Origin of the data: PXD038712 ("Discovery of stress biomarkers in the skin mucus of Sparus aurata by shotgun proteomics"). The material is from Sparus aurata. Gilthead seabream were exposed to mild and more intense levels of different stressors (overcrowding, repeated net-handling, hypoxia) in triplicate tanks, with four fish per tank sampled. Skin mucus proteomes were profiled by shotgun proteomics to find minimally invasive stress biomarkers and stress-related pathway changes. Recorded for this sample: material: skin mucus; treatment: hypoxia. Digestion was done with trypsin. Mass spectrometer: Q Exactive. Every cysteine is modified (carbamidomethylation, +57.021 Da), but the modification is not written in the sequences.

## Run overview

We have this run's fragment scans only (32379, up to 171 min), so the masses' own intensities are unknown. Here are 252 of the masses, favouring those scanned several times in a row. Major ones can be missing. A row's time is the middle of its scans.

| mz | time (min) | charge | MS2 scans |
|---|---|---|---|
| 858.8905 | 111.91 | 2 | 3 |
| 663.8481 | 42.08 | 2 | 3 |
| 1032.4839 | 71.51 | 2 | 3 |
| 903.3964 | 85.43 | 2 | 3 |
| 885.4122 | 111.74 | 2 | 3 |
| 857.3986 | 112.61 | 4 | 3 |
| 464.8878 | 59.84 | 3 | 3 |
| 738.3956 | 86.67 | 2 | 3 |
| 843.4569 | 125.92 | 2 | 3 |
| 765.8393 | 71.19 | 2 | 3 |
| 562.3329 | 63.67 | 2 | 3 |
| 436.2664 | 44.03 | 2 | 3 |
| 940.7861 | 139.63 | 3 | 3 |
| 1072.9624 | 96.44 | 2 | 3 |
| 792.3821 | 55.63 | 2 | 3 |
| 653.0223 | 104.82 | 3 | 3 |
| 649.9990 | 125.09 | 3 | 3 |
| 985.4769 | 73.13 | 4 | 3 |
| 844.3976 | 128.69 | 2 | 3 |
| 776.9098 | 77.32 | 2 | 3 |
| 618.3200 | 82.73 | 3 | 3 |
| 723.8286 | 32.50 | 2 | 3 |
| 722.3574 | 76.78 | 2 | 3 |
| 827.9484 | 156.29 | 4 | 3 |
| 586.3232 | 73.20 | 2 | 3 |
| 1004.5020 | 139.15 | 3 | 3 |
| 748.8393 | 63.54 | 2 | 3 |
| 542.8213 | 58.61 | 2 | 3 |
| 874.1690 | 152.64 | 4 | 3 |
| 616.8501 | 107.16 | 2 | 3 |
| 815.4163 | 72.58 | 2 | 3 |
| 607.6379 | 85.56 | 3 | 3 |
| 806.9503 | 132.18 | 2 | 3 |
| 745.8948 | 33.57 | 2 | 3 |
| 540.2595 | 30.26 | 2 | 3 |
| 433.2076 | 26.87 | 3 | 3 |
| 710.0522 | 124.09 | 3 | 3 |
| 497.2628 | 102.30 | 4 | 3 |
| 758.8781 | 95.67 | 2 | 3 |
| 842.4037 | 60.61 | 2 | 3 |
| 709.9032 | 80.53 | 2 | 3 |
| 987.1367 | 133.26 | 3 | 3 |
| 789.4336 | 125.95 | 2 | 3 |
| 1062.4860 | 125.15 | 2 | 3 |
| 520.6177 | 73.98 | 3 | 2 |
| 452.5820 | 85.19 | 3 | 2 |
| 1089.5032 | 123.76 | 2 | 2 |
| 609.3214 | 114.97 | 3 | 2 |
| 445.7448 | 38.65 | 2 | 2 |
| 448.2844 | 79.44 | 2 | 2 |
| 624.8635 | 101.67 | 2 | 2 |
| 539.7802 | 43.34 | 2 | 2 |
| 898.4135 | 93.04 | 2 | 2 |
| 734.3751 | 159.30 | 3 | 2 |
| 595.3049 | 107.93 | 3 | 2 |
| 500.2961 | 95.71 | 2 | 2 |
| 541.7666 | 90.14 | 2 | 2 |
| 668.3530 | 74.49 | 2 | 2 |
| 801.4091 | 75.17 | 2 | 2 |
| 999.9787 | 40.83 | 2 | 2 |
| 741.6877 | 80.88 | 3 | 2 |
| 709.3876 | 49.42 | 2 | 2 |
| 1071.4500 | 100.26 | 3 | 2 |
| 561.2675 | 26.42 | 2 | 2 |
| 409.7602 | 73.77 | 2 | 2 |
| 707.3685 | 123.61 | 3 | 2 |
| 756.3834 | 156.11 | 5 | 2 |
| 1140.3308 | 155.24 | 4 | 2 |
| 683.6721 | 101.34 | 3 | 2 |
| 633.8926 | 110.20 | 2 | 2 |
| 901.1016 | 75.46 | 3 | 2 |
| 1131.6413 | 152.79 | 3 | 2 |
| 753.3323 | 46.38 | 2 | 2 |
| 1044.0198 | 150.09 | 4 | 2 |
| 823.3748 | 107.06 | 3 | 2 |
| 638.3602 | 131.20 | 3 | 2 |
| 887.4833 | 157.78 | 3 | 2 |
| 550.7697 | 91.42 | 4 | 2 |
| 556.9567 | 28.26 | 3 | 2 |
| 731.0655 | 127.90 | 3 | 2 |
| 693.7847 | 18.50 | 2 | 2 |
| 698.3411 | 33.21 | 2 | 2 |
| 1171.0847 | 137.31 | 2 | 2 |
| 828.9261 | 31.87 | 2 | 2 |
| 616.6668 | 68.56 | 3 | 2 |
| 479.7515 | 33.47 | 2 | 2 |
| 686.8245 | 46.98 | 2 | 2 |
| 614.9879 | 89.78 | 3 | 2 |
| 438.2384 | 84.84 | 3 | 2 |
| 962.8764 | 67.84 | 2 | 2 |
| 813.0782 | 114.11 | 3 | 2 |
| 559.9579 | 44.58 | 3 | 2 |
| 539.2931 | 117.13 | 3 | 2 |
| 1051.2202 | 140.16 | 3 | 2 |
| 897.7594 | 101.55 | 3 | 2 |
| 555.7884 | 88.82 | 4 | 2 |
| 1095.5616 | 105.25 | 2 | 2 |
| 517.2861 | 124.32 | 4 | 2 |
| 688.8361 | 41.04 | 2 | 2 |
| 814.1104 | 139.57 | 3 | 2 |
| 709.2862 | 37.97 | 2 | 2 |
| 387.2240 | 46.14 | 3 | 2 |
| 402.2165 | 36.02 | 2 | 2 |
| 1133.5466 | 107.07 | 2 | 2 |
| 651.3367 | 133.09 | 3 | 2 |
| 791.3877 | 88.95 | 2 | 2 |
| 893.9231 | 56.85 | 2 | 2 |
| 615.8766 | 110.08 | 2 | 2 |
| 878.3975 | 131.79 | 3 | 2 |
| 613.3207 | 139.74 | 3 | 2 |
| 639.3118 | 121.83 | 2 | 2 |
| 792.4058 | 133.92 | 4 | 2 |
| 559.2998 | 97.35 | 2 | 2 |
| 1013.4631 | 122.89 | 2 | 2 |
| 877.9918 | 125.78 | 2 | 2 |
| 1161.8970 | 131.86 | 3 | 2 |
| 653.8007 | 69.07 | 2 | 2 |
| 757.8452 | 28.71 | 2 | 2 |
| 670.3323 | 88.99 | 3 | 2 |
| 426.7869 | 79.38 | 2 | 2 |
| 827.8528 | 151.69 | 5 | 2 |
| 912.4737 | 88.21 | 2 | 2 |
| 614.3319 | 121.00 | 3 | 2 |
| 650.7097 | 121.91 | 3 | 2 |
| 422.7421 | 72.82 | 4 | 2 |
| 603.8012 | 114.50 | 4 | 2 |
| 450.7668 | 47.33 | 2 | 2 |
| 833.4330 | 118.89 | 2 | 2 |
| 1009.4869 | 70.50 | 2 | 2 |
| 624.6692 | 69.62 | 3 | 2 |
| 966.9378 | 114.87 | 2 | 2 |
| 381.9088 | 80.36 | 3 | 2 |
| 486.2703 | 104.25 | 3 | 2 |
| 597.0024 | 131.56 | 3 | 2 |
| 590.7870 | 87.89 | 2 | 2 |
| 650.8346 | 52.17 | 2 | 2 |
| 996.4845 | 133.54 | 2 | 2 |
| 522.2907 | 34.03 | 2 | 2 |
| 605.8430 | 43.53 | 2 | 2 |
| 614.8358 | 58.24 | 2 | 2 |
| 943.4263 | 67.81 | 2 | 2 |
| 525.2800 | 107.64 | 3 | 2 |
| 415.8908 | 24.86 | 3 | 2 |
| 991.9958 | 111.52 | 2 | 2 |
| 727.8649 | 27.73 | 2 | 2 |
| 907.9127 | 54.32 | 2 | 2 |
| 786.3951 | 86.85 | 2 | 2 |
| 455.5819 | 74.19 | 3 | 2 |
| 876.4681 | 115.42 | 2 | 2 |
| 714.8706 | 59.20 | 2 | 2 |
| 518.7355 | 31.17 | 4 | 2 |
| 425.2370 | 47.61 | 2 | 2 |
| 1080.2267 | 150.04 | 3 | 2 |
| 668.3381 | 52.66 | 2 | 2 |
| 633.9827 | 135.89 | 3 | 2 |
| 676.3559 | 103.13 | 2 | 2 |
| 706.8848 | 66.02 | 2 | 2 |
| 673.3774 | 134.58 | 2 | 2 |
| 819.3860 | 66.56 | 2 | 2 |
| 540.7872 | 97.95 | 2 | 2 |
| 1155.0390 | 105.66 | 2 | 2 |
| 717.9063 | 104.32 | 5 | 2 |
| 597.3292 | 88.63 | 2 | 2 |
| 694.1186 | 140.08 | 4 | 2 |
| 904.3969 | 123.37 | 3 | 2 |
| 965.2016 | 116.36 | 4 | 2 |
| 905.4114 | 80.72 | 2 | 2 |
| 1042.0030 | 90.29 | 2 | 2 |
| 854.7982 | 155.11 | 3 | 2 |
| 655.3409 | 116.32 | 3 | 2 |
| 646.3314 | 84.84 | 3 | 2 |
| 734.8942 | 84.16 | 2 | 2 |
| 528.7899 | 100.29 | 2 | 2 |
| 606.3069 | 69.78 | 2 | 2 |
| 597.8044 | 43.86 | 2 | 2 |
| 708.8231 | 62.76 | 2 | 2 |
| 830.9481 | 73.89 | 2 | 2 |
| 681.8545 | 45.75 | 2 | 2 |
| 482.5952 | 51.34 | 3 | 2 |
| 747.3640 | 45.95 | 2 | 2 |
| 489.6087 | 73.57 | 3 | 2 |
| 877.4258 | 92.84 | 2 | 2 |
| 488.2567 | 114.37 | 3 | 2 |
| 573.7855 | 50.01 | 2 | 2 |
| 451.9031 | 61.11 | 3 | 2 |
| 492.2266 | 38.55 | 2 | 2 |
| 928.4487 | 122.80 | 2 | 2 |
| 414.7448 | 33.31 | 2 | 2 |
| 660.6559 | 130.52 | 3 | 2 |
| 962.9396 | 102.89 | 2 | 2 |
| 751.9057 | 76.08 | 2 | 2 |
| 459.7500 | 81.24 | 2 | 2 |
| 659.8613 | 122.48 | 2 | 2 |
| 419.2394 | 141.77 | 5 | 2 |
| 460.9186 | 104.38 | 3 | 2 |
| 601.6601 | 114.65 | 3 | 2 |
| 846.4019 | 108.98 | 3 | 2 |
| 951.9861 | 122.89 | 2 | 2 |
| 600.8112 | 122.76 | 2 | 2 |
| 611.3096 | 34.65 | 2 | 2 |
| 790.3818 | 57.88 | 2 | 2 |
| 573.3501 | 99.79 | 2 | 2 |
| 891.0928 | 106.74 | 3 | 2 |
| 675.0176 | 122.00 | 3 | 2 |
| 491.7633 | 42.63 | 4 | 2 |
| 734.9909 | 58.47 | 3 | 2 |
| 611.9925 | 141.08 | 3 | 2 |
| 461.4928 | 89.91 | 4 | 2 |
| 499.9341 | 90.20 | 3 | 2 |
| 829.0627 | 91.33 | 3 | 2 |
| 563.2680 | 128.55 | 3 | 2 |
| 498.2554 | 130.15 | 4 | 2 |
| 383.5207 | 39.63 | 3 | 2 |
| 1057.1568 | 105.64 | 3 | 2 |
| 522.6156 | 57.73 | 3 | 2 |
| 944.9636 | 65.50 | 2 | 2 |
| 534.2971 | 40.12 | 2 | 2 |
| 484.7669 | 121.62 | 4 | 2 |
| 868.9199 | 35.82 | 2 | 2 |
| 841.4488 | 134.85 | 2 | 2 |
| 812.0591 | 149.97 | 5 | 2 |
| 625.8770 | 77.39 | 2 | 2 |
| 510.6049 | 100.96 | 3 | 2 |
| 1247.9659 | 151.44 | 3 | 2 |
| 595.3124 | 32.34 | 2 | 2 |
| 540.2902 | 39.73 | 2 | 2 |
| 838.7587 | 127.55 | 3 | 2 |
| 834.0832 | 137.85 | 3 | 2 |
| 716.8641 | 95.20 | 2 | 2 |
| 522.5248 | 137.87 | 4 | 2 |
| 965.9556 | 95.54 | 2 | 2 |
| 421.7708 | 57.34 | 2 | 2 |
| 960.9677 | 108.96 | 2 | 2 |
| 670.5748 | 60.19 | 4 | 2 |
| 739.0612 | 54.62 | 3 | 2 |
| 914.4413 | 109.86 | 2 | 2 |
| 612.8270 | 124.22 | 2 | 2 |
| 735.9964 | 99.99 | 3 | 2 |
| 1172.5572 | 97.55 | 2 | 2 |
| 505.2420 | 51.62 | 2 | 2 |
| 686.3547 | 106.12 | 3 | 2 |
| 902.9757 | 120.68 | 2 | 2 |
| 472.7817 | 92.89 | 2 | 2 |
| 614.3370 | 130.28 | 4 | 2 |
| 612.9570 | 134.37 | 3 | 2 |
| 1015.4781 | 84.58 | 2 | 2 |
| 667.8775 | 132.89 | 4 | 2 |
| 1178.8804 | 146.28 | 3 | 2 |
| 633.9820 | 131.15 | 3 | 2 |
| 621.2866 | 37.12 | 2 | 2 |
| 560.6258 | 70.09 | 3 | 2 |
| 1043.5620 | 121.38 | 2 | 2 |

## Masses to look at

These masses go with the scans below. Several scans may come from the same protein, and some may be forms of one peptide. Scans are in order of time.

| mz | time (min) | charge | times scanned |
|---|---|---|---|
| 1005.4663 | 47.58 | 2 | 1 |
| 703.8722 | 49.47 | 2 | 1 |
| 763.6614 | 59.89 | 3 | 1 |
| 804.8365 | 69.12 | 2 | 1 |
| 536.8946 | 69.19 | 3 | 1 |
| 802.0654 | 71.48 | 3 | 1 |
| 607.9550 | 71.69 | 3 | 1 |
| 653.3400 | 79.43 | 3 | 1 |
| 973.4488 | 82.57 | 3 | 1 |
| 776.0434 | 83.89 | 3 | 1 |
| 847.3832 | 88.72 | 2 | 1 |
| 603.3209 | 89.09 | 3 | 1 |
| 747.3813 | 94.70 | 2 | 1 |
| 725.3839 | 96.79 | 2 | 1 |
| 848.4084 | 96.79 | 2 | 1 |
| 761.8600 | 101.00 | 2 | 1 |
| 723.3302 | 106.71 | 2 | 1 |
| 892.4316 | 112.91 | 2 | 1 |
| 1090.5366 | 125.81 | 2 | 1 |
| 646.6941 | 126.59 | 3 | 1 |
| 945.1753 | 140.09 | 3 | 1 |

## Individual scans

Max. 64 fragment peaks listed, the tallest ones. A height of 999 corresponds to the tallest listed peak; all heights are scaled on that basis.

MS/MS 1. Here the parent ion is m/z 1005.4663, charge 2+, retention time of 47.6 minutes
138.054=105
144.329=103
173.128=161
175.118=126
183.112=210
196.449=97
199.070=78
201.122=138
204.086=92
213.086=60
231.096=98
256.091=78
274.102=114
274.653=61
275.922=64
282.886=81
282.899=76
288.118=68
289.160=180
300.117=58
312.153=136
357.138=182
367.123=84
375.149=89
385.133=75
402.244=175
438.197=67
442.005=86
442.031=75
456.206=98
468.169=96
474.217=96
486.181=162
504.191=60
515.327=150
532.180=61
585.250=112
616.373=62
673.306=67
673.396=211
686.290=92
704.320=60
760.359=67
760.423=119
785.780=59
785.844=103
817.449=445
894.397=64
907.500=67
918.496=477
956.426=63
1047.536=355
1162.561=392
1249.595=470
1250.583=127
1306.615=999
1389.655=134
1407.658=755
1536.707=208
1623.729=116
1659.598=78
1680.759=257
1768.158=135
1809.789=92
Putative IDs:
1. VTEGSETGSDETGSGTLLNR (confidence 0.99)
Interpreted peaks: 1306.615 y13; 1407.658 y14; 918.496 y9; 1249.595 y12; 817.449 y8; 1162.561 y11; 1047.536 y10; 1680.759 y17; 673.396 y6; 183.112 b2-H2O; 1536.707 y15; 289.160 y2; 402.244 y3; 173.128 a2; 515.327 y4; 201.122 b2; 312.153 b3-H2O; 1389.655 y14-H2O; 175.118 y1; 760.423 y7; 1623.729 y16; 274.102 internal EGS; 585.250 b6-H2O; 456.206 b5-H2O; 231.096 internal TE; 474.217 b5; 1809.789 y18; 686.290 b7-H2O; 375.149 internal TEGS; 256.091 internal EGS-H2O; 288.118 internal TEG; 616.373 y5; 213.086 internal TE-H2O

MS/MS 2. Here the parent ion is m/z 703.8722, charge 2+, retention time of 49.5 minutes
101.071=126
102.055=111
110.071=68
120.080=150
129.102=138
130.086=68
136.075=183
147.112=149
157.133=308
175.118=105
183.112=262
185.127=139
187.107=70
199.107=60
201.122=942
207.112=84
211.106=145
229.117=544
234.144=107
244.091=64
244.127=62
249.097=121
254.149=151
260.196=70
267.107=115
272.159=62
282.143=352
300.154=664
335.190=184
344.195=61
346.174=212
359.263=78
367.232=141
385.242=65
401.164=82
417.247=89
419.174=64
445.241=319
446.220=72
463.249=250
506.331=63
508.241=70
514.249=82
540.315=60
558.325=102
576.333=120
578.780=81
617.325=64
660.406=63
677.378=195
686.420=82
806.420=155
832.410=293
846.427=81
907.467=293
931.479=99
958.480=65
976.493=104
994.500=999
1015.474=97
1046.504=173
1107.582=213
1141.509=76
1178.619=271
Putative IDs:
1. EVAISTETIQTSK (confidence 0.99)
Interpreted peaks: 994.500 y9; 201.122 a2; 300.154 b3; 229.117 b2; 282.143 b3-H2O; 445.241 y4-H2O; 157.133 internal AI-CO; 907.467 y8; 1178.619 y11; 463.249 y4; 1107.582 y10; 677.378 y6; 335.190 y3; 806.420 y7; 147.112 y1; 211.106 b2-H2O; 185.127 internal AI; 129.102 y1-H2O; 101.071 immonium Q; 576.333 y5; 102.055 a1; 234.144 y2; 976.493 y9-H2O; 558.325 y5-H2O; 446.220 y4-NH3; 130.086 y1-NH3; 419.174 internal STET; 272.159 a3

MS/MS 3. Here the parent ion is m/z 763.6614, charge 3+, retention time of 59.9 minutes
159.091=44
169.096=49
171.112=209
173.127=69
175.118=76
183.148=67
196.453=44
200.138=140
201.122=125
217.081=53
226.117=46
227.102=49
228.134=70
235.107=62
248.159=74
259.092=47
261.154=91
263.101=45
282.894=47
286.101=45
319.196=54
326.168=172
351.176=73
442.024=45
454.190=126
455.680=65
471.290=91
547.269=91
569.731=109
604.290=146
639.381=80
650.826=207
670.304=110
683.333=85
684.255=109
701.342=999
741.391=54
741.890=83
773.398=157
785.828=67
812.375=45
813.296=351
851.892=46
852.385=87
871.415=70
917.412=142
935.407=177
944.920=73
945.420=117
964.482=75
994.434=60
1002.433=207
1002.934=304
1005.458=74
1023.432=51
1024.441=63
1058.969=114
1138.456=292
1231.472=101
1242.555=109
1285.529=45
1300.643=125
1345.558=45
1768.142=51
Putative IDs:
1. SDQSHEEPLDFSSEPGPSDTK (confidence 0.99)
Interpreted peaks: 701.342 y7; 813.296 b7; 1138.456 b10; 326.168 internal PLD; 604.290 y6; 917.412 y9; 454.190 internal PGPSD; 569.731 b10++; 684.255 b6; 547.269 y5; 683.333 y7-H2O; 248.159 y2; 351.176 y7++; 455.680 b8++; 1024.441 b9 iso1; 1023.432 b9; 812.375 y8-H2O; 1285.529 b11

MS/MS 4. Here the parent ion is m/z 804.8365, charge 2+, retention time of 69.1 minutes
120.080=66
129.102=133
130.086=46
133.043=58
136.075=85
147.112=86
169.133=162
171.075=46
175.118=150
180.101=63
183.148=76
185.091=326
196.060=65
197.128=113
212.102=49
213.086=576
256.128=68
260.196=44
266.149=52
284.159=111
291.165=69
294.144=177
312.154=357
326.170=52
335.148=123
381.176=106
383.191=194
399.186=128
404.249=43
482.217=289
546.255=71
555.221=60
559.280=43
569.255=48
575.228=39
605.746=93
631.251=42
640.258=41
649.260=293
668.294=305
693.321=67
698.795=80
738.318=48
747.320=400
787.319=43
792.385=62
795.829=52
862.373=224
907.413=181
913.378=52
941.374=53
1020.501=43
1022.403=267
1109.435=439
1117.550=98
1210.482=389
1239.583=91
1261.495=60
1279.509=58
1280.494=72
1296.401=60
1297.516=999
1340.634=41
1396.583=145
Putative IDs:
1. DPVSTSCGHWFCR (confidence 0.99)
Interpreted peaks: 1297.516 y10; 213.086 b2; 1109.435 y8; 747.320 y12++; 1210.482 y9; 312.154 b3; 185.091 a2; 668.294 y4; 649.260 y10++; 482.217 y3; 1022.403 y7; 862.373 y6; 294.144 b3-H2O; 169.133 internal PV-CO; 175.118 y1; 1396.583 y11; 399.186 b4; 335.148 y2; 197.128 internal PV; 284.159 a3; 381.176 b4-H2O; 605.746 y9++; 698.795 y11++; 1280.494 y10-NH3; 120.080 immonium F; 555.221 y8++; 133.043 immonium C(cam); 1279.509 y10-H2O; 941.374 b9; 913.378 a9; 795.829 parent-H2O++; 738.318 y12-H2O++; 569.255 b6-H2O; 640.258 y10-H2O++

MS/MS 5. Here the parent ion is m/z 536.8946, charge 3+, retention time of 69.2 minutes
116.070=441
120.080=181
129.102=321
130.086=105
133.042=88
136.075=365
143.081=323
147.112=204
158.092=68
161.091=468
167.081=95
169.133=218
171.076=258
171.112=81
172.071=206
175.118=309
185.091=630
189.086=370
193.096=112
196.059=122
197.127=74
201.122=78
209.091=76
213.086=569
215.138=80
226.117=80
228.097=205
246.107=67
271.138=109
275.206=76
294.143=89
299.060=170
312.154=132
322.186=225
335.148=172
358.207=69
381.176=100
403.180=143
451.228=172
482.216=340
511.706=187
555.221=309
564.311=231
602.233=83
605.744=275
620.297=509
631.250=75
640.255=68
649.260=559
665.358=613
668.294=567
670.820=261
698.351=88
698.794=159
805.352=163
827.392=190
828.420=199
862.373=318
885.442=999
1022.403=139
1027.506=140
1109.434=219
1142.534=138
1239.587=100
Same neutral mass as scan 4, in a different charge state and at about the same time. Recurring here: scan 4's y4, y6, y7, y8, y8++, y9++, y10++ and y11++.
Putative IDs:
1. DPVSTSCGHWFCR (confidence 0.99)
Interpreted peaks: 185.091 a2; 213.086 b2; 668.294 y4; 649.260 y10++; 482.216 y3; 862.373 y6; 555.221 y8++; 175.118 y1; 605.744 y9++; 1109.434 y8; 511.706 y7++; 120.080 immonium F; 335.148 y2; 805.352 y5; 698.794 y11++; 403.180 y5++; 1022.403 y7; 312.154 b3; 381.176 b4-H2O; 294.143 b3-H2O; 133.042 immonium C(cam); 158.092 y1-NH3; 640.255 y10-H2O++
Further peaks fit a co-eluting peptide: STGYTLEFR, charge 2, m/z 537.27; its peaks: 189.086 b2; 246.107 b3; 322.186 y2; 451.228 y3; 564.311 y4; 665.358 y5; 828.420 y6; 885.442 y7

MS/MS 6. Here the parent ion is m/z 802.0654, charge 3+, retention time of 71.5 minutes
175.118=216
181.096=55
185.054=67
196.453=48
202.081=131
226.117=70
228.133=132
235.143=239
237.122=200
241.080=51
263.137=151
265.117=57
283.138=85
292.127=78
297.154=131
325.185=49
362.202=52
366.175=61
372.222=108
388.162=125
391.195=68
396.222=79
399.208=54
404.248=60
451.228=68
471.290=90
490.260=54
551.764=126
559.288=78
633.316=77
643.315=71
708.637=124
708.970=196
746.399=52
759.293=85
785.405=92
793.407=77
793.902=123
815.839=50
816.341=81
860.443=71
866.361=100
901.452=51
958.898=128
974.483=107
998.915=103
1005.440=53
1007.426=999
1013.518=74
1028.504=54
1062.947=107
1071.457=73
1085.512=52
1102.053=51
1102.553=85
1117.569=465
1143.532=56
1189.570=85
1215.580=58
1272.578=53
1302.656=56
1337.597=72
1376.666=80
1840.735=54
Putative IDs:
1. SNPSHLTHLDLSQNNLNDSAVK (confidence 0.85)
Interpreted peaks: 202.081 b2; 551.764 b10++; 974.483 y9; 1102.553 y20++ iso1; 1189.570 y11; 633.316 y6; 860.443 y8; 185.054 b2-NH3; 404.248 y4; 746.399 y7; 1102.053 y20++

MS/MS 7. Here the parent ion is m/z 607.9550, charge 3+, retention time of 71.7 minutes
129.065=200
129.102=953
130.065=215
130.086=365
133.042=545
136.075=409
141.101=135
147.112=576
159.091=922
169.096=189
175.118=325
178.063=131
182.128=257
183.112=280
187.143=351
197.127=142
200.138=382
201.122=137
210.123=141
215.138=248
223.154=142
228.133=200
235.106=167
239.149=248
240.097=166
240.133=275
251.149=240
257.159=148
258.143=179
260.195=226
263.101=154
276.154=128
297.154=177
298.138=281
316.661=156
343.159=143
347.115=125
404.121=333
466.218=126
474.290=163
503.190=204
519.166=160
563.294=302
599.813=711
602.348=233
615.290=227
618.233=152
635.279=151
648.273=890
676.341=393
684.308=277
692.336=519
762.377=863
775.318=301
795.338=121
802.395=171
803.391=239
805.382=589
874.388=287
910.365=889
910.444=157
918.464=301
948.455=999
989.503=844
Putative IDs:
1. KQPTCCVWCQDVLK (confidence 0.99)
Interpreted peaks: 948.455 y7; 129.102 y1-H2O; 159.091 immonium W; 762.377 y6; 147.112 y1; 133.042 immonium C(cam); 130.086 y1-NH3; 404.121 internal CQD; 775.318 b6; 874.388 b7; 240.133 b2-NH3; 239.149 b2-H2O; 602.348 y5; 615.290 b5; 260.195 y2; 503.190 internal CQDV; 228.133 b4++; 169.096 b3-NH3++; 474.290 y4; 519.166 internal PTCC; 618.233 internal PTCCV; 257.159 b2; 343.159 internal QDV; 466.218 y7-NH3++

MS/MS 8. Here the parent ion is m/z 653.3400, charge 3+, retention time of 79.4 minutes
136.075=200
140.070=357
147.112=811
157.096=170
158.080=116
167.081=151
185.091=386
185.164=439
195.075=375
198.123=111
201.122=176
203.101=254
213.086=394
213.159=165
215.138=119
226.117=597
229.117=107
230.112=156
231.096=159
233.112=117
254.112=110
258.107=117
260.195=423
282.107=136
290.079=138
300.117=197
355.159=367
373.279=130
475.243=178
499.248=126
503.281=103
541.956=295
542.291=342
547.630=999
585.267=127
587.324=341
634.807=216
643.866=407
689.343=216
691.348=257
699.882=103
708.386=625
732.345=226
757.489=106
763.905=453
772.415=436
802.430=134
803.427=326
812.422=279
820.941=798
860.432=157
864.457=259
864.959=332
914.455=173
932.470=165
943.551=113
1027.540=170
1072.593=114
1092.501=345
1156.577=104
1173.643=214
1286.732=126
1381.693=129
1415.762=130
Putative IDs:
1. ETSPQELTEADREVLLK (confidence 0.99)
Interpreted peaks: 547.630 y14+++; 147.112 y1; 820.941 y14++; 708.386 y12++; 226.117 internal PQ; 763.905 y13-NH3++; 772.415 y13++; 260.195 y2; 643.866 y11++; 213.086 b2-H2O; 185.091 internal SP; 355.159 internal PQE; 587.324 y10++; 864.959 y15++ iso1; 812.422 y14-NH3++; 864.457 y15++; 203.101 a2; 1173.643 y10; 300.117 b3-H2O; 201.122 internal EV-CO; 157.096 internal SP-CO; 231.096 b2; 230.112 internal QE-CO; 167.081 internal SP-H2O; 373.279 y3; 1415.762 y12; 1286.732 y11; 215.138 internal LT; 258.107 internal QE; 1072.593 y9; 943.551 y8; 198.123 internal PQ-CO; 229.117 internal EV; 757.489 y6
Further peaks fit a co-eluting peptide: VLCELADLQDK, charge 2, m/z 652.33; its peaks: 213.159 b2; 503.281 y4; 689.343 y6; 802.430 y7; 914.455 b8

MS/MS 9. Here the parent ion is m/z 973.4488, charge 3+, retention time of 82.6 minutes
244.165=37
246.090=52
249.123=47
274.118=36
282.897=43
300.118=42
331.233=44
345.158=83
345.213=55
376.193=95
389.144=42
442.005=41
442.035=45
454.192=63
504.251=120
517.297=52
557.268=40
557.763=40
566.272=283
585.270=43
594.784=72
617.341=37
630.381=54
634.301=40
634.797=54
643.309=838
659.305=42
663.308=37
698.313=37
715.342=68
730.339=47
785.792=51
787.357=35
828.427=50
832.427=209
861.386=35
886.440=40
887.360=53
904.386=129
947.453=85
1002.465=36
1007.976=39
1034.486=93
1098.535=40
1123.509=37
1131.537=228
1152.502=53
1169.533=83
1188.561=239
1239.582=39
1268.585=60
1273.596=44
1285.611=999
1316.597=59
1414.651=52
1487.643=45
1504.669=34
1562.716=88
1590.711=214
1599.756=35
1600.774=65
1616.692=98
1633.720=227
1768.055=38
Putative IDs:
1. SDWSRDR(+0.98)PPAFSTEPGPSDTNLQSNR (confidence 0.65)
2. SDWSR(+0.98)DRPPAFSTEPGPSDTNLQSNR (confidence 0.25)
Interpreted peaks (top candidate): 1285.611 y12; 643.309 y12++; 566.272 y10++; 1188.561 y11; 1131.537 y10; 1633.720 b14; 832.427 y7; 904.386 b7; 504.251 y4; 1616.692 b14-NH3; 376.193 y3; 1034.486 y9; 947.453 y8; 1169.533 b10; 594.784 y11++; 454.192 internal PGPSD; 1268.585 y12-NH3; 1316.597 b11; 634.797 y12-NH3++; 887.360 b7-NH3; 1152.502 b10-NH3; 1414.651 y13; 1487.643 b13-NH3; 585.270 b10++; 389.144 b3; 300.118 internal PSD; 557.763 y10-NH3++; 634.301 y12-H2O++; 557.268 y10-H2O++; 1007.976 y19++; 617.341 y5; 274.118 internal WS; 1504.669 b13

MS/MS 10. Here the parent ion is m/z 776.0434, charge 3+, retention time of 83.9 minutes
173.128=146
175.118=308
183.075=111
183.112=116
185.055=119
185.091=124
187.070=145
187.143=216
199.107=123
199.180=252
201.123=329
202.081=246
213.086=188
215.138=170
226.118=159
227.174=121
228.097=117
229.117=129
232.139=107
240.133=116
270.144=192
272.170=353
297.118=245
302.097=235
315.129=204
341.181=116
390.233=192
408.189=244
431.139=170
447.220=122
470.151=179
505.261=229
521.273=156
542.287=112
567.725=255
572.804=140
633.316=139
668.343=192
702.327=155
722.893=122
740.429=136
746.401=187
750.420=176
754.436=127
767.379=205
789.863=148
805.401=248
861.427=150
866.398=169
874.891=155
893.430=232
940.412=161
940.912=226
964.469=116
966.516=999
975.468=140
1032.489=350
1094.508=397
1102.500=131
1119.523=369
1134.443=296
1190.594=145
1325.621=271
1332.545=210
Putative IDs:
1. SNPSHLTELDLSGNDLQDSGVK (confidence 0.99)
Interpreted peaks: 1094.508 b10; 1119.523 y11; 1032.489 y10; 202.081 b2; 505.261 y5; 390.233 y4; 746.401 y7; 866.398 b8; 861.427 y8; 975.468 y9; 633.316 y6; 1102.500 y11-NH3; 185.055 b2-NH3

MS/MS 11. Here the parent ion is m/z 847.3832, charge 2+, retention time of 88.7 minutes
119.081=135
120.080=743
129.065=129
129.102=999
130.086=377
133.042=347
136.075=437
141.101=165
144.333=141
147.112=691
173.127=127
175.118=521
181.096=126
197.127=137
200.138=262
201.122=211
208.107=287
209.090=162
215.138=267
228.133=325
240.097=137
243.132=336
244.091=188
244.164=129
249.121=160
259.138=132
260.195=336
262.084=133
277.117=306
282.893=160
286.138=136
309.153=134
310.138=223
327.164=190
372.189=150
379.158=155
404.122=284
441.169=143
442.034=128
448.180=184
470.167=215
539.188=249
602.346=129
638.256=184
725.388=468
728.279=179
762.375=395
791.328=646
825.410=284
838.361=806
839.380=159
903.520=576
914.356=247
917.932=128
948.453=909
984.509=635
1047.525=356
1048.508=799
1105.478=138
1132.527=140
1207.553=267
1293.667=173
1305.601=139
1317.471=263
Relative to scan 7, the neutral mass is about 128.09 Da lighter. Recurring here: that scan's y1, y2, y5, y6 and y7.
Putative IDs:
1. QPTCCVWCQDVLK (confidence 0.90)
Interpreted peaks: 129.102 y1-H2O; 948.453 y7; 838.361 parent-H2O++; 147.112 y1; 762.375 y6; 130.086 y1-NH3; 1047.525 y8; 133.042 immonium C(cam); 260.195 y2; 208.107 b2-H2O; 404.122 internal CQD; 1207.553 y9; 1317.471 b10-H2O; 914.356 b7-H2O; 310.138 b3-NH3; 470.167 b4-NH3; 327.164 b3; 728.279 b6-H2O; 209.090 b2-NH3; 309.153 b3-H2O; 602.346 y5

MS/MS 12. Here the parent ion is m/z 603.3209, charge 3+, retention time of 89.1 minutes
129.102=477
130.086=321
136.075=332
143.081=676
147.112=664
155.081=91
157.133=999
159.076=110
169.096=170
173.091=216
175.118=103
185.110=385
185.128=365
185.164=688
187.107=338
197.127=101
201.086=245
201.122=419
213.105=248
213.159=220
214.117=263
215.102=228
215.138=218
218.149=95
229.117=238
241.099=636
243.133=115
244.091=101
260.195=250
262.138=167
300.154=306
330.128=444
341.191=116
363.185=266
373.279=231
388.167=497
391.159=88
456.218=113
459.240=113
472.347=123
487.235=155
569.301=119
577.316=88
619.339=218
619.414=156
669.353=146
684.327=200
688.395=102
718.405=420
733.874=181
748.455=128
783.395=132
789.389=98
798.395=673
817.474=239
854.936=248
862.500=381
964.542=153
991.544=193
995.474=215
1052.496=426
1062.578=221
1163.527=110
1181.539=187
Putative IDs:
1. VLEEIRAQYETITDK (confidence 0.99)
Interpreted peaks: 185.164 a2; 798.395 y13++; 147.112 y1; 129.102 y1-H2O; 136.075 immonium Y; 130.086 y1-NH3; 363.185 y3; 854.936 y14++; 213.159 b2; 173.091 y3-H2O++; 733.874 y12++; 262.138 y2; 669.353 y11++; 459.240 y4-NH3; 789.389 y13-H2O++; 577.316 y5
Further peaks fit a co-eluting peptide: AIDVDIEGPDVDIDGHK, charge 3, m/z 603.30; its peaks: 185.128 b2; 300.154 b3; 341.191 y3; 456.218 y4; 569.301 y5; 684.327 y6; 783.395 y7; 995.474 y9; 1052.496 y10; 1181.539 y11

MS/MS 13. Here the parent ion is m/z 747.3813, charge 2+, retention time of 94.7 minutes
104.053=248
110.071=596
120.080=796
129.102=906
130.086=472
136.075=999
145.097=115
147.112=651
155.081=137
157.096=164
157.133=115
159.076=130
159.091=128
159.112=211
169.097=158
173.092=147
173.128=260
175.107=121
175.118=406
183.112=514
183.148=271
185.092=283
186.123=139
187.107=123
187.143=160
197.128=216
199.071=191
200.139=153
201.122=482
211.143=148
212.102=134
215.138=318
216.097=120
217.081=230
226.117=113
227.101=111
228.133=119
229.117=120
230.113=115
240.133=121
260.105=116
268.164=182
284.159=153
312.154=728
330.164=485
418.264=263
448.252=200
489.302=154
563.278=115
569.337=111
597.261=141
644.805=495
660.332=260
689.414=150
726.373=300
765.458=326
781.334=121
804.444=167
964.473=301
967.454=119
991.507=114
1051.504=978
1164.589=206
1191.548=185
Putative IDs:
1. LSEISCDSLASALK (confidence 0.99)
Interpreted peaks: 1051.504 y10; 129.102 y1-H2O; 312.154 b3-H2O; 147.112 y1; 183.112 b2-H2O; 330.164 b3; 201.122 b2; 130.086 y1-NH3; 964.473 y9; 418.264 y4; 173.128 a2; 1164.589 y11; 804.444 y8; 489.302 y5; 689.414 y7; 212.102 internal ASA-H2O; 230.113 internal ASA

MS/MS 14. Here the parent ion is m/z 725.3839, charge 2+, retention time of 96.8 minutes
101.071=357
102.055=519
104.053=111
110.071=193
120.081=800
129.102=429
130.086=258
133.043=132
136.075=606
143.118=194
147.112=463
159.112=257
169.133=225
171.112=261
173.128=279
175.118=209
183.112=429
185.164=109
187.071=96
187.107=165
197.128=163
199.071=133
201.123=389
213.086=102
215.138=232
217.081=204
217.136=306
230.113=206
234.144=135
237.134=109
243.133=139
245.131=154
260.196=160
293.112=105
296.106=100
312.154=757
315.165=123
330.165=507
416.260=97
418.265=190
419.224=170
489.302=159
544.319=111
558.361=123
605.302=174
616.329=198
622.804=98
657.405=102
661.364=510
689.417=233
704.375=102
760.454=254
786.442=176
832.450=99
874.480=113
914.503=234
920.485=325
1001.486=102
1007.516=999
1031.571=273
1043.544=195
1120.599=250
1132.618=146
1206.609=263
Putative IDs:
1. LSEISCASLASALK (confidence 0.90)
2. LSELSCASLASALK (confidence 0.05)
Interpreted peaks (top candidate): 1007.516 y10; 312.154 b3-H2O; 102.055 immonium E; 330.165 b3; 147.112 y1; 129.102 y1-H2O; 183.112 b2-H2O; 201.123 b2; 920.485 y9; 173.128 a2; 130.086 y1-NH3; 760.454 y8; 1120.599 y11; 689.417 y7; 230.113 internal ASA; 418.265 y4; 260.196 y2; 489.302 y5; 133.043 immonium C(cam)

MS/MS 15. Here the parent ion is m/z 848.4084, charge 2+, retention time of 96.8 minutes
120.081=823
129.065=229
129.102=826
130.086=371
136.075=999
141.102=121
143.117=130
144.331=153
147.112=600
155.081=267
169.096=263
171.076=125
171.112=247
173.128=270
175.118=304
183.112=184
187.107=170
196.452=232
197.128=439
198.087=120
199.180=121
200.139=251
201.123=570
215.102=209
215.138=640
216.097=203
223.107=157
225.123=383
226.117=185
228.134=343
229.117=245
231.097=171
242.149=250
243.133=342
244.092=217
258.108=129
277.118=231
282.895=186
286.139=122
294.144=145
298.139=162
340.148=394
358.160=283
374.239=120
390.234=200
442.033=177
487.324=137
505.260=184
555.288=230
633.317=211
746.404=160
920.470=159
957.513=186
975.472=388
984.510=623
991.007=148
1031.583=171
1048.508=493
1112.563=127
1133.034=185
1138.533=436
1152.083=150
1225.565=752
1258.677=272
Putative IDs:
1. ELDLSYNDLQDSGVK (confidence 0.98)
Interpreted peaks: 136.075 immonium Y; 129.102 y1-H2O; 1225.565 y11; 215.138 a2; 147.112 y1; 1138.533 y10; 340.148 b3-H2O; 975.472 y9; 225.123 b2-H2O; 130.086 y1-NH3; 243.133 b2; 358.160 b3; 633.317 y6; 390.234 y4; 505.260 y5; 746.404 y7

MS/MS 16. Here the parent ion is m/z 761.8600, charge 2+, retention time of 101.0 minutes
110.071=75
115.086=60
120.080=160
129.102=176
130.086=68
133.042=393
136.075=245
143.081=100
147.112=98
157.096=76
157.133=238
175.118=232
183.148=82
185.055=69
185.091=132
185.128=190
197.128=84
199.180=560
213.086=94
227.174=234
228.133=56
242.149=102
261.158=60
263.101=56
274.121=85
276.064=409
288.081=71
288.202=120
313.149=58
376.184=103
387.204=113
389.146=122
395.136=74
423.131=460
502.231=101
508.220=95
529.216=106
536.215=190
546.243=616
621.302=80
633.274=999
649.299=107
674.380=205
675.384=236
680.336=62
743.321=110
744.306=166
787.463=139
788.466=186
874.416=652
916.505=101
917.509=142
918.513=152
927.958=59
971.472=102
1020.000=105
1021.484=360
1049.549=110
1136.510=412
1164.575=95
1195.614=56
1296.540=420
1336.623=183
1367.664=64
Putative IDs:
1. LLCDFLQSPNCR (confidence 0.99)
Interpreted peaks: 633.274 y5; 874.416 y7; 546.243 y4; 199.180 a2; 423.131 internal CDF; 1296.540 y10; 1136.510 y9; 276.064 internal CD; 133.042 immonium C(cam); 1021.484 y8; 227.174 b2; 175.118 y1; 536.215 internal LCDF; 744.306 y6-NH3; 120.080 immonium F; 185.091 internal SP; 389.146 internal LCD; 387.204 b3; 743.321 y6-H2O; 649.299 b5; 529.216 y4-NH3; 376.184 internal DFL; 242.149 internal LQ; 502.231 b4; 274.121 internal LC; 621.302 a5; 157.096 internal SP-CO; 261.158 internal FL; 313.149 internal QSP; 263.101 internal DF

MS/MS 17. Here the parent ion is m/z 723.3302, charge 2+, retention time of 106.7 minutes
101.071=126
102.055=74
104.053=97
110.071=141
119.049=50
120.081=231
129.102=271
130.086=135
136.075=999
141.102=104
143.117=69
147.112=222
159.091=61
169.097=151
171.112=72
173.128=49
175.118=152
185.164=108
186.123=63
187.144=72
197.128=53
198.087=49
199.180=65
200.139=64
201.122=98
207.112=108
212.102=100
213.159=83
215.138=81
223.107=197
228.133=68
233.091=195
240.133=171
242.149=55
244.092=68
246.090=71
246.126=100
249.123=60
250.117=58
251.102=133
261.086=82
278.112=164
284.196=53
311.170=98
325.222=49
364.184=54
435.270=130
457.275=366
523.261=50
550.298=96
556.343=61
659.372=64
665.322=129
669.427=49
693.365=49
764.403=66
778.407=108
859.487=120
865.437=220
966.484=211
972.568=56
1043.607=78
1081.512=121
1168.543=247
Putative IDs:
1. YNSDTSLDDFLR (confidence 0.99)
Interpreted peaks: 136.075 immonium Y; 1168.543 y10; 120.081 immonium F; 865.437 y7; 966.484 y8; 278.112 b2; 175.118 y1; 435.270 y3; 665.322 y5; 1081.512 y9; 778.407 y6; 550.298 y4; 261.086 b2-NH3; 250.117 a2

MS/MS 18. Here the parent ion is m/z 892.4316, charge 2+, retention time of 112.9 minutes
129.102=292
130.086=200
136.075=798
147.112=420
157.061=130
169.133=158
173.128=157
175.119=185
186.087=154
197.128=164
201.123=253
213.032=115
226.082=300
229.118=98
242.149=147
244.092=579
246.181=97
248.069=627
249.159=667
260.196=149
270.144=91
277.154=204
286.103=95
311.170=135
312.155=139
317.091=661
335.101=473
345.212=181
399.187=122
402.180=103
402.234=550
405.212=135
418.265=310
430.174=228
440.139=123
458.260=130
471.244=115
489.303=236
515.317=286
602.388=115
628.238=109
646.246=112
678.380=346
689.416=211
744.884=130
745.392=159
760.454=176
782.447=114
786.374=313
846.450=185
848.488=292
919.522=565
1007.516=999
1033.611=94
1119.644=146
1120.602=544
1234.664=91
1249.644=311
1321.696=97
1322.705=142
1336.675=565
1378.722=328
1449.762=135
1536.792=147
Relative to scan 14, the neutral mass is about 334.10 Da heavier. Shared peaks include that scan's y1, y2, y4, y5, y7, y8, y10 and y11.
Putative IDs:
1. SCSLSEISCASLASALK (confidence 0.99)
Interpreted peaks: 1007.516 y10; 317.091 b3-H2O; 248.069 b2; 1336.675 y13; 1120.602 y11; 335.101 b3; 147.112 y1; 1249.644 y12; 418.265 y4; 129.102 y1-H2O; 201.123 internal SL; 489.303 y5; 430.174 b4-H2O; 689.416 y7; 130.086 y1-NH3; 760.454 y8; 173.128 internal SL-CO; 260.196 y2; 1536.792 y15; 1449.762 y14; 602.388 y6; 646.246 b6-H2O
Further peaks fit a co-eluting peptide: YLQGSDSIAGIYLGPTK, charge 2, m/z 891.97; its peaks: 277.154 b2; 345.212 y3; 402.234 y4; 405.212 b3; 515.317 y5; 678.380 y6; 848.488 y8; 919.522 y9; 1119.644 y11; 1234.664 y12; 1321.696 y13; 1378.722 y14

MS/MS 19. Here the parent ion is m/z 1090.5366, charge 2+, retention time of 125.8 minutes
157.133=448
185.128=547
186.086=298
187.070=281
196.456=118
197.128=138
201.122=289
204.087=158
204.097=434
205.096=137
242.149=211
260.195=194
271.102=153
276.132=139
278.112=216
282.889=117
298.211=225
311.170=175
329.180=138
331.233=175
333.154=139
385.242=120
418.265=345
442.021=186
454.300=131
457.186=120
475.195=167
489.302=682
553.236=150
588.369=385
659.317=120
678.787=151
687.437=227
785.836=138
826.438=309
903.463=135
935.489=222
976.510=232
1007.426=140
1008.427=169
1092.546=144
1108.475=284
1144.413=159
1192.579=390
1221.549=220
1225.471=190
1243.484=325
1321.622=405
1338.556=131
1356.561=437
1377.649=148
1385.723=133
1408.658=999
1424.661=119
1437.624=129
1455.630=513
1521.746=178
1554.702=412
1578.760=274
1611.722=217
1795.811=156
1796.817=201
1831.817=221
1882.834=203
Putative IDs:
1. ALLSGCGLSETDCEVVASALK (confidence 0.99)
Interpreted peaks: 1408.658 y13; 489.302 y5; 185.128 b2; 157.133 a2; 1321.622 y12; 1192.579 y11; 588.369 y6; 418.265 y4; 201.122 internal LS; 1578.760 y15; 976.510 y9; 687.437 y7; 298.211 b3; 1831.817 b18-H2O; 1882.834 y18; 1796.817 y17 iso1; 260.195 y2; 1521.746 y14; 331.233 y3; 1795.811 y17; 329.180 internal VASA; 385.242 b4; 659.317 b7

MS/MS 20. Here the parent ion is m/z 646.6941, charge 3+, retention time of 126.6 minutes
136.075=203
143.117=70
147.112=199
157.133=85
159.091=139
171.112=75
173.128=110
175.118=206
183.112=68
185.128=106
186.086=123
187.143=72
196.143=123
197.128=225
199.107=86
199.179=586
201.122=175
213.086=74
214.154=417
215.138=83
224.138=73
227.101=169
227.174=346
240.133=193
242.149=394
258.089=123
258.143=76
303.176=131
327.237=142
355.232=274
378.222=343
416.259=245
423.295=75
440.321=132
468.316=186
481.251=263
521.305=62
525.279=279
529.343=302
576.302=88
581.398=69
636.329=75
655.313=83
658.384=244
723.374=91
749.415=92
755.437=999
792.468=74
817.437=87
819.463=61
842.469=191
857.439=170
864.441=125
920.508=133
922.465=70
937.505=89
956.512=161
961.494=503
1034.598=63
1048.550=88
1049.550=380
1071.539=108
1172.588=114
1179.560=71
Putative IDs:
1. LLAGLLGQTDNSPEIIQR (confidence 0.50)
2. LLAGLLGQTDNSPELIQR (confidence 0.50)
Interpreted peaks (top candidate): 755.437 y6; 199.179 a2; 214.154 internal IQ-CO; 242.149 internal IQ; 227.174 b2; 378.222 y6++; 529.343 y4; 355.232 b4; 416.259 y3; 658.384 y5; 175.118 y1; 842.469 y7; 468.316 b5; 227.101 internal PE; 956.512 y8; 327.237 a4; 440.321 a5; 303.176 y2; 186.086 internal GQ; 1172.588 y10; 1071.539 y9; 185.128 internal LA; 199.107 internal PE-CO; 157.133 internal LA-CO; 171.112 internal GL; 143.117 internal GL-CO; 581.398 b6

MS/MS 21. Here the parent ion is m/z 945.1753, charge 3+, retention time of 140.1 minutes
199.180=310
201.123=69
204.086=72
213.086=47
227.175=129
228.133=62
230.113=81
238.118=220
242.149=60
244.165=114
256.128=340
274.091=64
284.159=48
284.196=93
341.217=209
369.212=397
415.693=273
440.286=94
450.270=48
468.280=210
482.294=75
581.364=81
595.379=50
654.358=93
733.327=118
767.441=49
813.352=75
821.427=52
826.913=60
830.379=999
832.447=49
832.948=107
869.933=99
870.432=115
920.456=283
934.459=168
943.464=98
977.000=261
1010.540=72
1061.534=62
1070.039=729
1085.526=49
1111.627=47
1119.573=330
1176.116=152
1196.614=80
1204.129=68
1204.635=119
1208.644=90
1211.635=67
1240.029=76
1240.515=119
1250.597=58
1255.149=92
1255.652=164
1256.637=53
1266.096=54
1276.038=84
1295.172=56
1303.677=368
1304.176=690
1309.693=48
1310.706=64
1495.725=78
Putative IDs:
1. LLPSALVWITSRPAAANQIPPSCVDR isolated at M+1 (confidence 0.90)
Interpreted peaks: 830.379 y7; 1070.039 y19++; 1304.176 y24++ iso1; 369.212 internal LPSA; 1303.677 y24++; 256.128 internal PSA; 1119.573 y20++; 199.180 a2; 920.456 y17++; 415.693 y7++; 977.000 y18++; 238.118 internal PSA-H2O; 468.280 internal PSALV; 1255.652 y23++ iso1; 1176.116 y21++; 227.175 b2; 733.327 y6; 870.432 y16++ iso1; 869.933 y16++; 943.464 y8; 654.358 internal PSALVW; 284.196 internal ALV; 1255.149 y23++; 1495.725 y14; 482.294 b5; 813.352 y7-NH3; 1211.635 y22++; 1061.534 y19-NH3++; 242.149 internal QI; 1295.172 y24-NH3++; 595.379 b6

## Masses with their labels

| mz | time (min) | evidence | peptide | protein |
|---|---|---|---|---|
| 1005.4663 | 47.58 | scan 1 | VTEGSETGSDETGSGTLLNR | a variant or close relative of NACHT domain-containing protein (A0A671W4P2) |
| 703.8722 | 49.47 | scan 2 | EVAISTETIQTSK | krt94 (or a close relative) |
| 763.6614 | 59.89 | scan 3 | SDQSHEEPLDFSSEPGPSDTK | a variant or close relative of NACHT domain-containing protein (A0A671W4P2) |
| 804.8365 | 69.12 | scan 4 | DPVSTSCGHWFCR | NACHT domain-containing protein (A0A671W4P2) |
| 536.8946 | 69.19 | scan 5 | DPVSTSCGHWFCR | NACHT domain-containing protein (A0A671W4P2) |
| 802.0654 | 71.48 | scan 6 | SNPSHLTHLDLSQNNLNDSAVK | a variant or close relative of NACHT domain-containing protein (A0A671W4P2) |
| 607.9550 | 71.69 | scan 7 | KQPTCCVWCQDVLK | NACHT domain-containing protein (A0A671W4P2) |
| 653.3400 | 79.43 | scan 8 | ETSPQELTEADREVLLK | NACHT domain-containing protein (A0A671W4P2) |
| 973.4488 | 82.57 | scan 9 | SDWSRDR(+0.98)PPAFSTEPGPSDTNLQSNR (site uncertain) | a variant or close relative of NACHT domain-containing protein (A0A671W4P2) |
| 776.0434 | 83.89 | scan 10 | SNPSHLTELDLSGNDLQDSGVK | a variant or close relative of NACHT domain-containing protein (A0A671W4P2) |
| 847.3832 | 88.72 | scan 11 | QPTCCVWCQDVLK | NACHT domain-containing protein (A0A671W4P2) |
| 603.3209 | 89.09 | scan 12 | VLEEIRAQYETITDK | krt94 (or a close relative) |
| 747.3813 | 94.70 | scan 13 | LSEISCDSLASALK | NACHT domain-containing protein (A0A671W4P2) |
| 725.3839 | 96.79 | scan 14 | LSEISCASLASALK | a variant or close relative of NACHT domain-containing protein (A0A671W4P2) |
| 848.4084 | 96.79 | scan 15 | ELDLSYNDLQDSGVK | a variant or close relative of NACHT domain-containing protein (A0A671W4P2) |
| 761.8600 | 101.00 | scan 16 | LLCDFLQSPNCR | NACHT domain-containing protein (A0A671W4P2) |
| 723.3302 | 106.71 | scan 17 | YNSDTSLDDFLR | a variant or close relative of NACHT domain-containing protein (A0A671W4P2) |
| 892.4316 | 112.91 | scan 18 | SCSLSEISCASLASALK | a variant or close relative of NACHT domain-containing protein (A0A671W4P2) |
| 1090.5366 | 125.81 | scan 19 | ALLSGCGLSETDCEVVASALK | a variant or close relative of NACHT domain-containing protein (A0A671W4P2) |
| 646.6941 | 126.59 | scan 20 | LLAGLLGQTDNSPEIIQR (I or L uncertain) | NACHT domain-containing protein (A0A671W4P2) |
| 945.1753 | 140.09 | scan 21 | LLPSALVWITSRPAAANQIPPSCVDR isolated at M+1 | a variant or close relative of NACHT domain-containing protein (A0A671W4P2) |

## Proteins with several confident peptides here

- Scans 1, 3, 4, 5, 6, 7, 8, 9, 10, 11, 13, 14, 15, 16, 17, 18, 19, 20 and 21: 18 peptides of NACHT domain-containing protein (A0A671W4P2) or of its close relatives.
- Scans 2 and 12: 2 peptides of Keratin 15 (krt94, A0A671TYG4). These scans cover residues 254-268 and 287-299 of its 416 residues.